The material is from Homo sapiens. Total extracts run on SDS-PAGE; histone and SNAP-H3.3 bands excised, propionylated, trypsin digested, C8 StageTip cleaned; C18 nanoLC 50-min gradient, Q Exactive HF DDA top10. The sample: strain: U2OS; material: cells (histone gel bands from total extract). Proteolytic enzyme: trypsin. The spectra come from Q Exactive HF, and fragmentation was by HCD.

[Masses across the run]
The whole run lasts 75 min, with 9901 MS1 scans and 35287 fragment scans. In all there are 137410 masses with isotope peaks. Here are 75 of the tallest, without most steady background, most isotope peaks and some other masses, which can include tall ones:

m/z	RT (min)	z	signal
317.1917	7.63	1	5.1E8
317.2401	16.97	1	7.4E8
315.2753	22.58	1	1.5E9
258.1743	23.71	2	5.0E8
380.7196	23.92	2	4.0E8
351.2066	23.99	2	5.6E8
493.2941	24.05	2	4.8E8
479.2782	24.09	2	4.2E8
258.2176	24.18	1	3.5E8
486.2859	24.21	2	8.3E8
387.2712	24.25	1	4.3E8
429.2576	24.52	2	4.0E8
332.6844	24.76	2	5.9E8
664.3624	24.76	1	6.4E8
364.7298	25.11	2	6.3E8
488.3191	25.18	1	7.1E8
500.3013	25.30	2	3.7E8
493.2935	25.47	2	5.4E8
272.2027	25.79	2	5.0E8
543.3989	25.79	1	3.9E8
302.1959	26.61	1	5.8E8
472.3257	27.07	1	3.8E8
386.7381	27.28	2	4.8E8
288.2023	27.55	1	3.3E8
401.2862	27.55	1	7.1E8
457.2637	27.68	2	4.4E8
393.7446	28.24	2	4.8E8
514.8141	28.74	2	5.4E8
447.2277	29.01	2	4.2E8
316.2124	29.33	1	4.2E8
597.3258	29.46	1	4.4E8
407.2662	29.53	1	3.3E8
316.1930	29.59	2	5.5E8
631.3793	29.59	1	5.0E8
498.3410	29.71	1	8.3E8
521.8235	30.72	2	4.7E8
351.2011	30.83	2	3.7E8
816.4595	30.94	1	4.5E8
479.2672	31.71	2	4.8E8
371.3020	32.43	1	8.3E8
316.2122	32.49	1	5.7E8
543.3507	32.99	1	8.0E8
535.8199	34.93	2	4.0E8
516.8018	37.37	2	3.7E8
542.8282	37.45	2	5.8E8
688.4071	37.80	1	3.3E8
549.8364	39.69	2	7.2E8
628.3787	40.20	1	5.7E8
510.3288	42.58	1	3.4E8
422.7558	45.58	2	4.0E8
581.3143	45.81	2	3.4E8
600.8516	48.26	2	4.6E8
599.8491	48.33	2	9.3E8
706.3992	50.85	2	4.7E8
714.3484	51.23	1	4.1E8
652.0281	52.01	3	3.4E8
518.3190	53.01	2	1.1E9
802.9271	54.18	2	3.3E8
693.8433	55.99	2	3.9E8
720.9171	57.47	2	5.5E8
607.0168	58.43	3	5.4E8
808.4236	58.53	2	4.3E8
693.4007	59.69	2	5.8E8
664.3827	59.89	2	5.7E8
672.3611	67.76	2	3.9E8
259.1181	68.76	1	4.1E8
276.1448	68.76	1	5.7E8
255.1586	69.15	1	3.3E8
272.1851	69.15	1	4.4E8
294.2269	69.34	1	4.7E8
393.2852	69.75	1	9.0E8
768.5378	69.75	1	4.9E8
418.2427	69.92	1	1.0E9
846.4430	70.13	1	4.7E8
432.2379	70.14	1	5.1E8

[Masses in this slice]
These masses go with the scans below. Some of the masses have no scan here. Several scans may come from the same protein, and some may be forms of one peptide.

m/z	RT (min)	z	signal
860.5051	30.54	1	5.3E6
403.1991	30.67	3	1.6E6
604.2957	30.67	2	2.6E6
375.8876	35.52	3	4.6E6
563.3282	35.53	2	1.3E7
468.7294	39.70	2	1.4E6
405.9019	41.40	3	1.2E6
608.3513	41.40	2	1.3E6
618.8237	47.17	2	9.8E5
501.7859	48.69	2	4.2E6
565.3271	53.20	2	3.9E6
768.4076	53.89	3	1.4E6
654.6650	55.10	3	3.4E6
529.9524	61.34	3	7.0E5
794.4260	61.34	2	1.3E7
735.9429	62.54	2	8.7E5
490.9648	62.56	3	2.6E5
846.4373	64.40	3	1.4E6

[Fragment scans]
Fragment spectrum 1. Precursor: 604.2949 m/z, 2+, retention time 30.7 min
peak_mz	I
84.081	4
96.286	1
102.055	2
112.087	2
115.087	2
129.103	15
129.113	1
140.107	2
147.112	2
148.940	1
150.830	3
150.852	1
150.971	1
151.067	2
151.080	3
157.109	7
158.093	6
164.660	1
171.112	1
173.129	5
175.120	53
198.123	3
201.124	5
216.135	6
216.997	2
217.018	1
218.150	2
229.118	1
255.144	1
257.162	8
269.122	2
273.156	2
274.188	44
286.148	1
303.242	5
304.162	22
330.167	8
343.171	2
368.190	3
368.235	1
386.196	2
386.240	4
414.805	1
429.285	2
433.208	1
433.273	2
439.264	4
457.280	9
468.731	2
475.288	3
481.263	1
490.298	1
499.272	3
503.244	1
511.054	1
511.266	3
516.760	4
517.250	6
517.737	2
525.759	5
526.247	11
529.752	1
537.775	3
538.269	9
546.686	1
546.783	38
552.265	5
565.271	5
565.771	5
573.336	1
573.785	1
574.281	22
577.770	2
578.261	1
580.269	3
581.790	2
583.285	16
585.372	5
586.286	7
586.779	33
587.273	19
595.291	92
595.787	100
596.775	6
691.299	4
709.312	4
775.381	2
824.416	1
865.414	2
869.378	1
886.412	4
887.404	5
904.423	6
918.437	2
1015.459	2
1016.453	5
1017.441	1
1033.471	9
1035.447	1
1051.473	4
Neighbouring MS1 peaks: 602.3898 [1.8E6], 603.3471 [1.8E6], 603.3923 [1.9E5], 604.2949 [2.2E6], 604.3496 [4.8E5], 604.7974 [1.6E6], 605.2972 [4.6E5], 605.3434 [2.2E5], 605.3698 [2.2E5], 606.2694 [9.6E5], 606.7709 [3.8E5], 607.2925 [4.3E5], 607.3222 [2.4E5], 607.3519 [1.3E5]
Fragment assignments:
175.120	y1
304.162	y2
433.208	y3
580.269	y4
709.312	y5
865.414	y6
511.266	y7^2
546.783	y8^2
343.171	b3
499.272	b4
775.381	b6
904.423	b7
1033.471	b8
157.109	y1-18
158.093	y1-17
286.148	y2-18
691.299	y5-18
537.775	y8-18^2
538.269	y8-17^2
481.263	b4-18
886.412	b7-18
887.404	b7-17
1015.459	b8-18
1016.453	b8-17
595.291	prec-18^2
595.787	prec-17^2
102.055	immonium E
112.087	immonium R-17
129.113	immonium R
Proposed peptide: DARREFEER - 99%

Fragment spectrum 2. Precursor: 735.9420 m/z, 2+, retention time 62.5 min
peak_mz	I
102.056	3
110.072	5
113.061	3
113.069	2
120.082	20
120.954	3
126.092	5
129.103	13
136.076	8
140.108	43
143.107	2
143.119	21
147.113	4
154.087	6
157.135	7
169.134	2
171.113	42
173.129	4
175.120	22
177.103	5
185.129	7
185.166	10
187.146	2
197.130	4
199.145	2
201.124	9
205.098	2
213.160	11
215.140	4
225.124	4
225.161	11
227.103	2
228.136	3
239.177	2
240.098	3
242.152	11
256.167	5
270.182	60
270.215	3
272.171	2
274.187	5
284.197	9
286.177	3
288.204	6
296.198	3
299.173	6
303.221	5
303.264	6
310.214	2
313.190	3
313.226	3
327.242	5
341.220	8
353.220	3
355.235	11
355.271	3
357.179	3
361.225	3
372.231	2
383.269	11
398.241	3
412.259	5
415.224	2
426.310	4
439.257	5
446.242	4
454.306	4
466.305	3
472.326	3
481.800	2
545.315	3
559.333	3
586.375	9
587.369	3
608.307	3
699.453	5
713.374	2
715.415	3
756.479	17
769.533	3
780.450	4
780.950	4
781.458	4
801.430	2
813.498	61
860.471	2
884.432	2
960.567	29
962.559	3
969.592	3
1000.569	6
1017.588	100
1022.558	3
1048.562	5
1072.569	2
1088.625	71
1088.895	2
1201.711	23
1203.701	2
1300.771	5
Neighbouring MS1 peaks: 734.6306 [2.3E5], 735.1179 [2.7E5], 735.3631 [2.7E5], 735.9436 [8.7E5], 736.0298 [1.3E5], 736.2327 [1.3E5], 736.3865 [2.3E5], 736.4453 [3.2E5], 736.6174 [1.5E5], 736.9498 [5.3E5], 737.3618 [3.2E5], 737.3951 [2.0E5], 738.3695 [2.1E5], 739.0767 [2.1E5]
Fragment assignments:
175.120	y1
288.204	y2
472.326	y3
586.375	y4
699.453	y5
756.479	y6
813.498	y7
960.567	y8
1017.588	y9
1088.625	y10
1201.711	y11
1300.771	y12
171.113	b2
270.182	b3
383.269	b4
454.306	b5
715.415	b8
1000.569	y9-17
143.119	a2
355.271	a4
426.310	a5
157.135	int(LA-28)
177.103	int(GF-28)
185.129	int(LA)
185.166	int(VL-28)
199.145	int(VV)
205.098	int(GF)
213.160	int(VL)
228.136	int(LN)
242.152	int(LAG)
284.197	int(VLA)
299.173	int(NK[Propionyl])
341.220	int(VLAG)
412.259	int(LNK[Propionyl])
120.082	immonium F
Proposed peptide: AVVLAGFGGLNK[Propionyl]LR - 90%

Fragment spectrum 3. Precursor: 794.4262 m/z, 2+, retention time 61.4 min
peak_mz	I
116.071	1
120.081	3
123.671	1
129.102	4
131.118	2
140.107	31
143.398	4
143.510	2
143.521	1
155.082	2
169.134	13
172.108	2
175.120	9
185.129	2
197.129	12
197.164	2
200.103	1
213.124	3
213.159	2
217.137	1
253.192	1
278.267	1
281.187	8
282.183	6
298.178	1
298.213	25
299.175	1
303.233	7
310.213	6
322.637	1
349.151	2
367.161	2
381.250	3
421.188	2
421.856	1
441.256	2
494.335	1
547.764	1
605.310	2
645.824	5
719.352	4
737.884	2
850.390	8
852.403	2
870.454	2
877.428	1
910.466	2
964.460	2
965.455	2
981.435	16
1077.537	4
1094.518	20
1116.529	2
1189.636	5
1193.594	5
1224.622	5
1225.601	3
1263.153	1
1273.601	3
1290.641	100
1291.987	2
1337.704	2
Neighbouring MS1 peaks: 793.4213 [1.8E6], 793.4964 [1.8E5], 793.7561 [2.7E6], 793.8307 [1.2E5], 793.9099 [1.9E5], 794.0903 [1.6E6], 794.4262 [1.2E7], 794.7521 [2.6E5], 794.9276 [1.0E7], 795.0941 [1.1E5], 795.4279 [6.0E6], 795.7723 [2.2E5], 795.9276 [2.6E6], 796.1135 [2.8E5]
Fragment assignments:
175.120	y1
421.188	y3
605.310	y4
719.352	y5
850.390	y6
981.435	y7
1094.518	y8
547.764	y8^2
1193.594	y9
1290.641	y10
645.824	y10^2
737.884	y11^2
298.213	b2
494.335	b4
281.187	b2-17
169.134	int(PV-28)
197.129	int(PV)
213.159	int(VL)
282.183	int(K[Propionyl]P)
299.175	int(NK[Propionyl])
310.213	int(PVL)
381.250	int(K[Propionyl]PV)
441.256	int(PVLM)
Proposed peptide: IK[Propionyl]PVLMMNK[Propionyl]MDR - 90%

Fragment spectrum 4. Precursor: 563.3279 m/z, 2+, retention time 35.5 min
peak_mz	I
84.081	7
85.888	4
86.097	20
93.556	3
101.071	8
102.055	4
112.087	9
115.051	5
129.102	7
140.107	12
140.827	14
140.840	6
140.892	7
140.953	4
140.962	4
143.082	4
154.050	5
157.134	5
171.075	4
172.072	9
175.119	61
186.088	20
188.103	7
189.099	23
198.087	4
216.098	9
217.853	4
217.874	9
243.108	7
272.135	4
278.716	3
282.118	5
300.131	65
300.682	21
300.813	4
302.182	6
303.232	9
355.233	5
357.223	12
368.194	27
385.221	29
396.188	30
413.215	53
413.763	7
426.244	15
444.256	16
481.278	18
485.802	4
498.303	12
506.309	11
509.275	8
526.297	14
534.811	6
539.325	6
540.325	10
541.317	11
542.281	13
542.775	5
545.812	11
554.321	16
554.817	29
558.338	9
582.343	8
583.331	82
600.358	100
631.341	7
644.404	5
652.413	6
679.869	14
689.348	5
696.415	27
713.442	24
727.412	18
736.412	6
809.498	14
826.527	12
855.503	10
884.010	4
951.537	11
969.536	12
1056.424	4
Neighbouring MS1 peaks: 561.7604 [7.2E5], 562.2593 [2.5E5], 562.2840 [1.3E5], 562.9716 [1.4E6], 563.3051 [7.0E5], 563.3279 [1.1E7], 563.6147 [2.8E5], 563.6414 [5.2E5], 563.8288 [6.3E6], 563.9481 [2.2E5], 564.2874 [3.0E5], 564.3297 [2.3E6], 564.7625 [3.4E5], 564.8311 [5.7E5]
Fragment assignments:
175.119	y1
600.358	y5
300.682	y5^2
713.442	y6
357.223	y6^2
826.527	y7
413.763	y7^2
506.309	y9^2
534.811	y10^2
115.051	b2
172.072	b3
300.131	b4
413.215	b5
526.297	b6
951.537	b10
582.343	y5-18
583.331	y5-17
696.415	y6-17
809.498	y7-17
282.118	b4-18
396.188	b5-17
509.275	b6-17
272.135	a4
385.221	a5
498.303	a6
554.321	prec-18^2
554.817	prec-17^2
186.088	int(GQ)
243.108	int(GGQ)
355.233	int(QII)
426.244	int(PTAR)
86.097	immonium L/I
101.071	immonium Q
112.087	immonium R-17
Proposed peptide: GGGQIIPTARR - 99%

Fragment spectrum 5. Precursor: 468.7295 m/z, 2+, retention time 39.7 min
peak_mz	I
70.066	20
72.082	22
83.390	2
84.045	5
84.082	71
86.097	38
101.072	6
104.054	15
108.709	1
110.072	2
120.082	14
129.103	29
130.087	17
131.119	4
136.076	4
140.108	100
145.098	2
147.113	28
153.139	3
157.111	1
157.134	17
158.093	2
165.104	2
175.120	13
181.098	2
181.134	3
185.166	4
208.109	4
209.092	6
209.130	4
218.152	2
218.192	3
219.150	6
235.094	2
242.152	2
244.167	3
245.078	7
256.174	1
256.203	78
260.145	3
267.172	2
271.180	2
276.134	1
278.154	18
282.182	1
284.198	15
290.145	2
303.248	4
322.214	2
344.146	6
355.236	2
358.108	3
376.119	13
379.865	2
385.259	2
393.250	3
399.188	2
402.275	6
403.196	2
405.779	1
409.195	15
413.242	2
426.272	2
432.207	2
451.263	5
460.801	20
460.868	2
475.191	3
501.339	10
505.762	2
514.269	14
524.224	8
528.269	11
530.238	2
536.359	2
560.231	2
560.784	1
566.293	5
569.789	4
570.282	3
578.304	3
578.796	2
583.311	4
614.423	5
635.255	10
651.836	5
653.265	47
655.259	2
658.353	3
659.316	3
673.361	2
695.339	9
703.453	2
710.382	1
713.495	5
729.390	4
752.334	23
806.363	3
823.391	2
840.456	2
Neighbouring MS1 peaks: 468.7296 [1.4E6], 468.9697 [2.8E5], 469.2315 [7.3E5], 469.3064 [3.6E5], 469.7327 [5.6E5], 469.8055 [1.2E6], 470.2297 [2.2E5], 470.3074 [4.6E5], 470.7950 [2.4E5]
Fragment assignments:
147.113	y1
278.154	y2
409.195	y3
524.224	y4
653.265	y5
752.334	y6
284.198	b2
413.242	b3
528.269	b4
659.316	b5
129.103	y1-18
130.087	y1-17
260.145	y2-18
635.255	y5-18
267.172	b2-17
157.134	a1
256.203	a2
344.146	int(VED)
358.108	int(EDM-18)
376.119	int(EDM)
475.191	int(VEDM)
72.082	immonium V
84.045	immonium E-18
84.082	immonium K-17
104.054	immonium M
Proposed peptide: K[Propionyl]VEDMMK - 90%

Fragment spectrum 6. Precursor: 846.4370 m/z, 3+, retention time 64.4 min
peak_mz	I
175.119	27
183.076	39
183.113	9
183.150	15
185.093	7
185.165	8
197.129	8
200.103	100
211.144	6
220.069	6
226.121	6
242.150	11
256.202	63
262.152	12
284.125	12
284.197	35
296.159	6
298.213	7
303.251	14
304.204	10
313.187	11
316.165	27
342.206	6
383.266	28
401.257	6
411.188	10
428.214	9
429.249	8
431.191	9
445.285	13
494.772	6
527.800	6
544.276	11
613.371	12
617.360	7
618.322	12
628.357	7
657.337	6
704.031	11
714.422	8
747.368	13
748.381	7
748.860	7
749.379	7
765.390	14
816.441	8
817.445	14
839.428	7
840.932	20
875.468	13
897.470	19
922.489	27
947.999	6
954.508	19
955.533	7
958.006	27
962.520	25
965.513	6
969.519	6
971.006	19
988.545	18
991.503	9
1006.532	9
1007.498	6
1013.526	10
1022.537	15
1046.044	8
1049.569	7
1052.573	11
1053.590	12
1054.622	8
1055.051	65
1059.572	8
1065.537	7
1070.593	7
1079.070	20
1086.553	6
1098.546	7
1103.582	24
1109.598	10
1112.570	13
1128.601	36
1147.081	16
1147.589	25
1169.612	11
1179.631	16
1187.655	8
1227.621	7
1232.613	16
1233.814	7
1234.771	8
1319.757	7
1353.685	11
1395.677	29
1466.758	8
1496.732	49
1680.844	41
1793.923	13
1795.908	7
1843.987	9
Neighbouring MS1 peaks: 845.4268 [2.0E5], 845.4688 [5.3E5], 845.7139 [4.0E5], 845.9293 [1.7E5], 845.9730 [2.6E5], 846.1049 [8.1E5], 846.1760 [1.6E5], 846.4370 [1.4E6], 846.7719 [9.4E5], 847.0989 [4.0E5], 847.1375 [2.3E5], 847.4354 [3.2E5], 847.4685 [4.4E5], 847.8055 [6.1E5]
Fragment assignments:
175.119	y1
262.152	y2
618.322	y5
747.368	y6
875.468	y7
988.545	y8
494.772	y8^2
1103.582	y9
1232.613	y10
1395.677	y11
1496.732	y12
748.860	y12^2
1680.844	y13
840.932	y13^2
1793.923	y14
897.470	y14^2
971.006	y15^2
1006.532	y16^2
1055.051	y17^2
1112.570	y18^2
200.103	b2
313.187	b3
428.214	b4
1086.553	y9-17
1046.044	y17-18^2
183.076	b2-17
296.159	b3-17
411.188	b4-17
839.428	b8-17
242.150	int(QL)
284.125	int(DPA)
298.213	int(IK[Propionyl])
316.165	int(PAF)
429.249	int(PAFI)
431.191	int(DPAF)
445.285	int(FIK[Propionyl])
613.371	int(PAFIK[Propionyl])
714.422	int(PAFIK[Propionyl]T)
Proposed peptide: AQLDPAFIK[Propionyl]TYEDIKENLESR isolated at M+1 - 90%

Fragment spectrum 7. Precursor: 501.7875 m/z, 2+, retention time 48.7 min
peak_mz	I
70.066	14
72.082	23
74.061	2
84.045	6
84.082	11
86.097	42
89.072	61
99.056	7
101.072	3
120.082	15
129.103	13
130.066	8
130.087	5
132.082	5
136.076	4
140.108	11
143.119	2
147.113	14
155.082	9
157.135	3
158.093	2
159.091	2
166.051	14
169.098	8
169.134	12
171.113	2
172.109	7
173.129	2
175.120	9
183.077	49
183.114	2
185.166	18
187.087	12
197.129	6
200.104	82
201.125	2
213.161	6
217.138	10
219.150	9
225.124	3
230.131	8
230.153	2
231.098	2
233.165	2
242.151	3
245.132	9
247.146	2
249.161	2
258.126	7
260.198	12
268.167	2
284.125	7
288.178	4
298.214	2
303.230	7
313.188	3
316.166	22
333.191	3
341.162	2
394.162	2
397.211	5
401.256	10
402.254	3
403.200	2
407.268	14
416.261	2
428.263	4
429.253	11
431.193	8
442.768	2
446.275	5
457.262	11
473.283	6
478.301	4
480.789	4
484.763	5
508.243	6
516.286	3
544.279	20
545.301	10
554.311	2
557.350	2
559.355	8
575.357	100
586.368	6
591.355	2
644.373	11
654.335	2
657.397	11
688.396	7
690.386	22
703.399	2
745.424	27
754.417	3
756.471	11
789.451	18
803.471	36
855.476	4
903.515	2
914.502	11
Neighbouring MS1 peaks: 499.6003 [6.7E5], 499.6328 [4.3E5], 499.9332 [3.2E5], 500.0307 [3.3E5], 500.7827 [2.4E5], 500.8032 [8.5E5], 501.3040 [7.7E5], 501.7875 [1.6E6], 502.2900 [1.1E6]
Fragment assignments:
147.113	y1
260.198	y2
407.268	y3
478.301	y4
575.357	y5
690.386	y6
803.471	y7
200.104	b2
313.188	b3
129.103	y1-18
130.087	y1-17
914.502	y8-17
457.262	y8-18^2
183.077	b2-17
508.243	b5-17
172.109	a2
169.098	int(PA)
242.151	int(QL)
284.125	int(DPA)
316.166	int(PAF)
397.211	int(LDPA)
429.253	int(PAFI)
431.193	int(DPAF)
70.066	immonium P
84.045	immonium Q-17
84.082	immonium K-17
86.097	immonium L/I
101.072	immonium Q
120.082	immonium F
Proposed peptide: AQLDPAFIK - 90%
Looks chimeric with: VLTEIIASR [z=2] - y1 175.120, b2 213.161, y3 333.191, y4 446.275, y5 559.355, y7 789.451

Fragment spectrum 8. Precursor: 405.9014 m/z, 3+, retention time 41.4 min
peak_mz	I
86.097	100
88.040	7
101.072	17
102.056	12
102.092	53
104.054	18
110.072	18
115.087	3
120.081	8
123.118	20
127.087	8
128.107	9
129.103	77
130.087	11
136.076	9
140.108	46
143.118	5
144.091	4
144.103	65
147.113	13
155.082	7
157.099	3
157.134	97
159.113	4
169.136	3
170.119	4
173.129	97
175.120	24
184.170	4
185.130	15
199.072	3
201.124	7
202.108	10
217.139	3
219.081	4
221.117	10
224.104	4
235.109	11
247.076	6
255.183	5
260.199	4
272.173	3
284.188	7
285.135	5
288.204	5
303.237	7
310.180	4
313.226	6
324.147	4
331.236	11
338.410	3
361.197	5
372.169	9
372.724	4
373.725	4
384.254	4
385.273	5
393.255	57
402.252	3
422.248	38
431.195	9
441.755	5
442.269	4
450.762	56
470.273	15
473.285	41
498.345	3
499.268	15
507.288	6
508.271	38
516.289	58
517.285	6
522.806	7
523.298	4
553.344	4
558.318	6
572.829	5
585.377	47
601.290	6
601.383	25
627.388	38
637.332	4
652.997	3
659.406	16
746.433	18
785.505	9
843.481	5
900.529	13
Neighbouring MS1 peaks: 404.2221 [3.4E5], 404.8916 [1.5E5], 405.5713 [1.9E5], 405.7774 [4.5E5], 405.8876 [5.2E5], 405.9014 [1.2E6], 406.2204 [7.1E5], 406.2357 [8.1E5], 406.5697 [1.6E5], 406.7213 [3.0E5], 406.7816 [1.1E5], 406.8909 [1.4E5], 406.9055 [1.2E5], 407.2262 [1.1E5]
Fragment assignments:
175.120	y1
288.204	y2
402.252	y3
473.285	y4
601.383	y5
785.505	y6
393.255	y6^2
900.529	y7
450.762	y7^2
516.289	y8^2
572.829	y9^2
185.130	b2
431.195	b4
441.755	y7-18^2
507.288	y8-18^2
157.134	a2
86.097	immonium L/I
88.040	immonium D
104.054	immonium M
Proposed peptide: AIMDK[Propionyl]KANIR - 90%

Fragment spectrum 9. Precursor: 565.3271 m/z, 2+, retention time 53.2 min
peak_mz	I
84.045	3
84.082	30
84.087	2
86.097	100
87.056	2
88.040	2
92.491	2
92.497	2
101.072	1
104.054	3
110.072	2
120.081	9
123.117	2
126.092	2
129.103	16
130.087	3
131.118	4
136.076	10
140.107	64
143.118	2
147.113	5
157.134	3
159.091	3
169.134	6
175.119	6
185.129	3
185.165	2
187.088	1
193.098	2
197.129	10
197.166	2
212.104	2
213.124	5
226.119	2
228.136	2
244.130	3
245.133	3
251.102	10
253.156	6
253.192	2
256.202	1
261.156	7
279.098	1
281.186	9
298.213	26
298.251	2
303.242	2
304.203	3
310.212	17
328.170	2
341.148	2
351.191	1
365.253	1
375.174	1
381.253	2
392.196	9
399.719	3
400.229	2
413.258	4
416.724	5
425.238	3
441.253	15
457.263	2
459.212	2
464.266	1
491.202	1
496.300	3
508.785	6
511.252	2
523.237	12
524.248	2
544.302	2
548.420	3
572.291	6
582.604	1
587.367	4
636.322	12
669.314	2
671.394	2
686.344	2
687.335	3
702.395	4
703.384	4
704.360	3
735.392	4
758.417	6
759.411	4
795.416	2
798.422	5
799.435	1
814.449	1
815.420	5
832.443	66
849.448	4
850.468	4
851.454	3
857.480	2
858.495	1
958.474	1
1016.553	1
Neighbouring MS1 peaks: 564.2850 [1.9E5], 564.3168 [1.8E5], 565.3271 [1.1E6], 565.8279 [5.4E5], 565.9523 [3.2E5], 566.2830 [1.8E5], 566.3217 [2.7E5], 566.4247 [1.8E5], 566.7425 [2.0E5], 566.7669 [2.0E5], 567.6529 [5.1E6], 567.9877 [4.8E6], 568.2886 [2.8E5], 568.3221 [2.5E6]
Against scan 3, the neutral mass is about 458.20 Da lighter. Recurring here: scan 3's b2. Moved by the same mass: scan 3's y4 to 147.113 (y1 here), y5 to 261.156 (y2 here), y6 to 392.196 (y3 here), y7 to 523.237 (y4 here), y8 to 636.322 (y5 here).
Fragment assignments:
147.113	y1
261.156	y2
392.196	y3
523.237	y4
636.322	y5
735.392	y6
832.443	y7
416.724	y7^2
1016.553	y8
508.785	y8^2
298.213	b2
129.103	y1-18
130.087	y1-17
244.130	y2-17
375.174	y3-17
815.420	y7-17
281.186	b2-17
169.134	int(PV-28)
197.129	int(PV)
245.133	int(LM)
310.212	int(PVL)
381.253	int(K[Propionyl]PV)
441.253	int(PVLM)
572.291	int(PVLMM)
84.082	immonium K-17
86.097	immonium L/I
87.056	immonium N
104.054	immonium M
Proposed peptide: IK[Propionyl]PVLMMNK - 90%

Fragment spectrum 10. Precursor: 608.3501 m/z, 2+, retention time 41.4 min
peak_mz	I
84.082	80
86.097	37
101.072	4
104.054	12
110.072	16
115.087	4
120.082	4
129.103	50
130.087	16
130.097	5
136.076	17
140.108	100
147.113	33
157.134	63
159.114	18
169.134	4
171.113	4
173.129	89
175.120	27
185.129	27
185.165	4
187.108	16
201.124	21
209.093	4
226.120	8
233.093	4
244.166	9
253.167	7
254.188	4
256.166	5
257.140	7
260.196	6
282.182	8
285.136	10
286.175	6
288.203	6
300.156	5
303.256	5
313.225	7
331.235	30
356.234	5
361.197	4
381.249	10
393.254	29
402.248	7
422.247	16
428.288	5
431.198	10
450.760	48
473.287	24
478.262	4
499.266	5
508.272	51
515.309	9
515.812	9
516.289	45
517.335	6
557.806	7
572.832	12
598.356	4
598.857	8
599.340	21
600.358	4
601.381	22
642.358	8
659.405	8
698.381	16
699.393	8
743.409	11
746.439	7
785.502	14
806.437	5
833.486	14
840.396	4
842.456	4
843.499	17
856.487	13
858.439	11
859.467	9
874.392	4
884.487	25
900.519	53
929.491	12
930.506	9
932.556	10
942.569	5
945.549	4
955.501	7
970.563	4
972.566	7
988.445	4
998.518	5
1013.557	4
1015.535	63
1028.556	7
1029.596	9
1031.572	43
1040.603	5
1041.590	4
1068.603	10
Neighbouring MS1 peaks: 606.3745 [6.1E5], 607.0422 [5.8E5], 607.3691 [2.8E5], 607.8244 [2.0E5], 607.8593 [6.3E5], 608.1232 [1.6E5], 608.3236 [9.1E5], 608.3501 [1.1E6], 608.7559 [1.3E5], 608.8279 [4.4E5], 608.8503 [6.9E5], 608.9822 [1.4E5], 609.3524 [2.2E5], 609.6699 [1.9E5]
The same neutral mass as scan 8, in a different charge state and at about the same time. The peaks in common include that scan's y2, y3, y4, y5, y6, y6^2, y8^2 and y9^2.
Fragment assignments:
175.120	y1
288.203	y2
402.248	y3
473.287	y4
601.381	y5
785.502	y6
393.254	y6^2
1031.572	y8
516.289	y8^2
572.832	y9^2
185.129	b2
431.198	b4
743.409	b6
1041.590	b9
1013.557	y8-18
157.134	a2
599.340	prec-18^2
84.082	immonium K-17
86.097	immonium L/I
104.054	immonium M
Proposed peptide: AIMDK[Propionyl]KANIR - 90%

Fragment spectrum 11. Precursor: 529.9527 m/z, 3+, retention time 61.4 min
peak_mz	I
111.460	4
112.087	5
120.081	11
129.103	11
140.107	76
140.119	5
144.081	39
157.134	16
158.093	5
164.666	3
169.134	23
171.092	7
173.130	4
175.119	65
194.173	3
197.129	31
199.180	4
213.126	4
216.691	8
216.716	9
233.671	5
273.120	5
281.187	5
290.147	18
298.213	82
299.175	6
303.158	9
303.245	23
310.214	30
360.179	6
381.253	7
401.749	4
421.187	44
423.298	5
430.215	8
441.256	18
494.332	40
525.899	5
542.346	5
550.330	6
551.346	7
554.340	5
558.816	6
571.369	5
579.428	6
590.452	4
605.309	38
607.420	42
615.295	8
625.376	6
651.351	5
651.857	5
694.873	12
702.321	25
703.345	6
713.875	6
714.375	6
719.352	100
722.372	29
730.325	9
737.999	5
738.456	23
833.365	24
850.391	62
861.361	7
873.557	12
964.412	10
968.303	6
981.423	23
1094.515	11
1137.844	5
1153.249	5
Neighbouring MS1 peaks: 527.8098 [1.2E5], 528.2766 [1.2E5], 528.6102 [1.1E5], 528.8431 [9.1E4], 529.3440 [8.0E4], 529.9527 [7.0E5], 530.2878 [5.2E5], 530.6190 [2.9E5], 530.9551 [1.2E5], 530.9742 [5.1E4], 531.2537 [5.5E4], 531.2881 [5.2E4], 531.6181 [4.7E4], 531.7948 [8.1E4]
The same neutral mass as scan 3, in a different charge state and at about the same time. Recurring here: that scan's b4, y1, y3, y4, y5, y6, y7 and y8.
Fragment assignments:
175.119	y1
290.147	y2
421.187	y3
605.309	y4
303.158	y4^2
719.352	y5
360.179	y5^2
850.391	y6
981.423	y7
1094.515	y8
298.213	b2
494.332	b4
607.420	b5
738.456	b6
158.093	y1-17
273.120	y2-17
702.321	y5-17
833.365	y6-17
964.412	y7-17
281.187	b2-17
579.428	a5
169.134	int(PV-28)
197.129	int(PV)
310.214	int(PVL)
381.253	int(K[Propionyl]PV)
430.215	int(MNK[Propionyl])
441.256	int(PVLM)
112.087	immonium R-17
Proposed peptide: IK[Propionyl]PVLMMNK[Propionyl]MDR - 85%; other - 15%

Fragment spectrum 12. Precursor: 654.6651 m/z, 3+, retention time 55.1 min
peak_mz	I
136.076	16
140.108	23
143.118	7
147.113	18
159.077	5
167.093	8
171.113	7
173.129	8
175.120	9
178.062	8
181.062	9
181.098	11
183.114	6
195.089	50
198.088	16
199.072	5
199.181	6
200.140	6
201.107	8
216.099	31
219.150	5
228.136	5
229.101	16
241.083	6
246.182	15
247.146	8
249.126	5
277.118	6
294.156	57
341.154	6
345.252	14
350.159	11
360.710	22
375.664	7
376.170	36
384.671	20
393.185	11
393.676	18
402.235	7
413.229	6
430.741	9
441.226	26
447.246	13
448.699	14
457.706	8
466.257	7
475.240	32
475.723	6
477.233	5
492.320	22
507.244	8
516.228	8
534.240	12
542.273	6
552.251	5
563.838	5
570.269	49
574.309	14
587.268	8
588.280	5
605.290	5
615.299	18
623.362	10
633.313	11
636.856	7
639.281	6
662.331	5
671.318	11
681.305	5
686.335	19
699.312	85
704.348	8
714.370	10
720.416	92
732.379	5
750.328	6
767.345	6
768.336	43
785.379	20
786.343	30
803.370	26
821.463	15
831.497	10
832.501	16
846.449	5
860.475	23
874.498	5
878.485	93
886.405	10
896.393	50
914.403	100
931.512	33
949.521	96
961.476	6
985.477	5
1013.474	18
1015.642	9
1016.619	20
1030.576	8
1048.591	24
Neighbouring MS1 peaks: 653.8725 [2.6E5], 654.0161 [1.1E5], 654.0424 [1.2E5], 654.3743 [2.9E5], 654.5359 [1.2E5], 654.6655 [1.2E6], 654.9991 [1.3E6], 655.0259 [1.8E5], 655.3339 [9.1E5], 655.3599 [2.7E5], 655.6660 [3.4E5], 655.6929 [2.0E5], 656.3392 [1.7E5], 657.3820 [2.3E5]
Fragment assignments:
147.113	y1
246.182	y2
345.252	y3
173.129	y3^2
492.320	y4
623.362	y5
720.416	y6
360.710	y6^2
821.463	y7
878.485	y8
949.521	y9
1048.591	y10
195.089	b2
294.156	b3
441.226	b4
570.269	b5
699.312	b6
350.159	b6^2
786.343	b7
393.676	b7^2
914.403	b8
457.706	b8^2
1013.474	b9
507.244	b9^2
860.475	y8-18
430.741	y8-18^2
931.512	y9-18
466.257	y9-18^2
1030.576	y10-18
681.305	b6-18
341.154	b6-18^2
768.336	b7-18
384.671	b7-18^2
896.393	b8-18
448.699	b8-18^2
534.240	b10-17^2
167.093	a2
413.229	a4
542.273	a5
671.318	a6
886.405	a8
985.477	a9
143.118	int(VA-28)
159.077	int(GT)
171.113	int(VA)
198.088	int(SQ-18)
200.140	int(QV-28)
201.107	int(PM-28)
216.099	int(SQ)
219.150	int(VF-28)
228.136	int(QV)
229.101	int(PM)
247.146	int(VF)
249.126	int(FE-28)
277.118	int(FE)
376.170	int(PMF)
475.240	int(PMFV)
574.309	int(PMFVV)
Proposed peptide: GHVFEESQVAGTPMFVVK - 99%

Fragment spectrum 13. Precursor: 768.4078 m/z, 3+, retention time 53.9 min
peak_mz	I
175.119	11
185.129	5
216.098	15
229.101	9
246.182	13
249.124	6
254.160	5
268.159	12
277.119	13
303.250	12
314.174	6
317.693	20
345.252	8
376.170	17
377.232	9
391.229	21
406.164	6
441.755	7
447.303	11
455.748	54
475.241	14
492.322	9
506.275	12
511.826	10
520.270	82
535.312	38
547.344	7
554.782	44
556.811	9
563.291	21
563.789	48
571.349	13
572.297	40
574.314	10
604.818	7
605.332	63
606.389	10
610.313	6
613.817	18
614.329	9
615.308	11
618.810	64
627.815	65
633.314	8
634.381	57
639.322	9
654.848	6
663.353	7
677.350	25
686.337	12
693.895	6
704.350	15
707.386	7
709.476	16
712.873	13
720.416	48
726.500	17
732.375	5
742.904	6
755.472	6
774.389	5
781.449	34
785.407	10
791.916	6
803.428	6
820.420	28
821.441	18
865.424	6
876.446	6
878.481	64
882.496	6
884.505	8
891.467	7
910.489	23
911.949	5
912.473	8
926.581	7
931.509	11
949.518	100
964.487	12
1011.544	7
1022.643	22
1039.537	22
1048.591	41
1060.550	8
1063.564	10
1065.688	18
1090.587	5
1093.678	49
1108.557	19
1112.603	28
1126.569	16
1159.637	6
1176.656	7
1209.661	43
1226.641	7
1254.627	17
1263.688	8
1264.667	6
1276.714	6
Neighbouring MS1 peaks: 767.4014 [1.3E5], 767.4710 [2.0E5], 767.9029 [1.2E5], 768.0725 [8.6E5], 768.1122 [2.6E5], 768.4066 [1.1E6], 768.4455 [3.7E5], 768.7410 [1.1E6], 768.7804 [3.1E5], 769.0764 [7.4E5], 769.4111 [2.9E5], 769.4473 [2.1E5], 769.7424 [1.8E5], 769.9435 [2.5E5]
Fragment assignments:
246.182	y2
345.252	y3
492.322	y4
720.416	y6
878.481	y8
949.518	y9
1048.591	y10
1176.656	y11
1263.688	y12
185.129	b1
535.312	b4
268.159	b4^2
634.381	b5
317.693	b5^2
781.449	b6
391.229	b6^2
910.489	b7
455.748	b7^2
1039.537	b8
520.270	b8^2
1126.569	b9
563.789	b9^2
1254.627	b10
627.815	b10^2
677.350	b11^2
712.873	b12^2
791.916	b14^2
931.509	y9-18
1159.637	y11-17
1108.557	b9-18
554.782	b9-18^2
618.810	b10-18^2
704.350	b12-17^2
732.375	b13-18^2
606.389	a5
882.496	a7
1011.544	a8
216.098	int(SQ)
229.101	int(PM)
249.124	int(FE-28)
277.119	int(FE)
376.170	int(PMF)
406.164	int(FEE)
475.241	int(PMFV)
Proposed peptide: [Propionyl]-KRGHVFEESQVAGTPMFVVK isolated at M+1 - 40%; K[Propionyl]RGHVFEESQVAGTPMFVVK isolated at M+1 - 35%; other - 25%
The fragments leave the site open.

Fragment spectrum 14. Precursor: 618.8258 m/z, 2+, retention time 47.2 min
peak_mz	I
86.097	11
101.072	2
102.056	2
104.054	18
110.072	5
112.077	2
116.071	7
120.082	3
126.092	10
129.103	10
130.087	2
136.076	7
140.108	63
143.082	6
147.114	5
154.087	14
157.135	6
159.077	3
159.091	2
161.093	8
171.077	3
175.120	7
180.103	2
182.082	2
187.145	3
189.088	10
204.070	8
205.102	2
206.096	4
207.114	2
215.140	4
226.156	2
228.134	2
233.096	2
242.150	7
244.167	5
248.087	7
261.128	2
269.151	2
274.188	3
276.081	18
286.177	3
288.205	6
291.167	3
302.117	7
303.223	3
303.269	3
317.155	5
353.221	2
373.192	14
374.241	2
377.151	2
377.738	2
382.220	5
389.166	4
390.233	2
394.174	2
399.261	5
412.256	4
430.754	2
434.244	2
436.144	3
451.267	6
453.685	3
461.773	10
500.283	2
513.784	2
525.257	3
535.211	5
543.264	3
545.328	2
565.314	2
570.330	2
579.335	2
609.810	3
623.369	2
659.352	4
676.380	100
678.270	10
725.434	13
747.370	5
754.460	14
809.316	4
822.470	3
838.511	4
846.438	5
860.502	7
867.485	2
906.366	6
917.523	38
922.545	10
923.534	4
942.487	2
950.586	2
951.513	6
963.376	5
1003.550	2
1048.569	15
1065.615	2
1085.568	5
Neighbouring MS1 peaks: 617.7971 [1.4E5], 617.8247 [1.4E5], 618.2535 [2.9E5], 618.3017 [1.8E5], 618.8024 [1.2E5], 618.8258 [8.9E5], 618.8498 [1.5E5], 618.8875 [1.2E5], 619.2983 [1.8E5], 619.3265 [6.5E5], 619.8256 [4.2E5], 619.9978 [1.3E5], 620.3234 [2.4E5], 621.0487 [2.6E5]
Fragment assignments:
182.082	y1
451.267	y3
676.380	y5
860.502	y6
430.754	y6^2
917.523	y7
1048.569	y8
189.088	b2
377.151	b4
942.487	b8
434.244	y3-17
659.352	y5-17
171.077	b2-18
302.117	b3-18
543.264	b5-18
161.093	a2
373.192	int(MGK[Propionyl])
382.220	int(PQR)
86.097	immonium L/I
101.072	immonium Q
104.054	immonium M
136.076	immonium Y
Proposed peptide: STMGK[Propionyl]PQRLY - 90%

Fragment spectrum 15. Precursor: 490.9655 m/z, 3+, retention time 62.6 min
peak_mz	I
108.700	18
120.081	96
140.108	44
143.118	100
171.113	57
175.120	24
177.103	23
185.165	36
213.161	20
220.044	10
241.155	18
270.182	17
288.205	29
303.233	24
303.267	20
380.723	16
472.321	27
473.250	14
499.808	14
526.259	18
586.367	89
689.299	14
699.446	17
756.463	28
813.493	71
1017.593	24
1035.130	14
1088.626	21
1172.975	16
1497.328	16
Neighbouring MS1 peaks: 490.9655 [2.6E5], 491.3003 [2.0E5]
The same neutral mass as scan 2, in a different charge state and at about the same time. The peaks in common include scan 2's y2, y3, y4, y5, y6, y7, y9 and y10.
Fragment assignments:
175.120	y1
288.205	y2
472.321	y3
586.367	y4
699.446	y5
756.463	y6
813.493	y7
1017.593	y9
1088.626	y10
171.113	b2
270.182	b3
143.118	a2
185.165	int(VL-28)
213.161	int(VL)
120.081	immonium F
Proposed peptide: AVVLAGFGGLNK[Propionyl]LR - 90%

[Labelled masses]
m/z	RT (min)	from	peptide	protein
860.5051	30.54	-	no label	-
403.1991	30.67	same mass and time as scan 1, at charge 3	DARREFEER	MPST
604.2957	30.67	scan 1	DARREFEER	MPST
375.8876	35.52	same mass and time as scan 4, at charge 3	GGGQIIPTARR	EEF2 (or a close relative)
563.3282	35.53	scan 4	GGGQIIPTARR	EEF2 (or a close relative)
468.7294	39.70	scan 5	K[Propionyl]VEDMMK	EEF2
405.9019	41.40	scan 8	AIMDK[Propionyl]KANIR	EEF2
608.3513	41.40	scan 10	AIMDK[Propionyl]KANIR	EEF2
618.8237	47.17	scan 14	STMGK[Propionyl]PQRLY	RPL10A
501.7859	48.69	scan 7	AQLDPAFIK	MPST
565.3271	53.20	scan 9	IK[Propionyl]PVLMMNK	EEF2
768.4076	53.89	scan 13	[Propionyl]-KRGHVFEESQVAGTPMFVVK isolated at M+1 (only a guess)	EEF2, if the peptide is right
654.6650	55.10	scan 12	GHVFEESQVAGTPMFVVK	EEF2
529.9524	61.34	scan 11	IK[Propionyl]PVLMMNK[Propionyl]MDR	EEF2
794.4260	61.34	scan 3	IK[Propionyl]PVLMMNK[Propionyl]MDR	EEF2
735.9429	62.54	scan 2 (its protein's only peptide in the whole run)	AVVLAGFGGLNK[Propionyl]LR	VAT1L (rests on one peptide)
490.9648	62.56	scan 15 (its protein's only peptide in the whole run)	AVVLAGFGGLNK[Propionyl]LR	VAT1L (rests on one peptide)
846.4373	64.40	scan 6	AQLDPAFIK[Propionyl]TYEDIKENLESR isolated at M+1	MPST

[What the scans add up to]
- Scans 1, 6 and 7: 3 peptides of 3-mercaptopyruvate sulfurtransferase (MPST, P25325). These scans cover residues 44-52 and 156-176 of its 297 residues.
- Scans 3, 4, 5, 8, 9, 10, 11 and 12: 6 peptides of Elongation factor 2 (EEF2, P13639). These scans cover residues 11-20, 151-162, 252-258, 717-727 and 768-785 of its 858 residues. 1 of the peptides could also come from a close relative. Scan 13 may belong here too.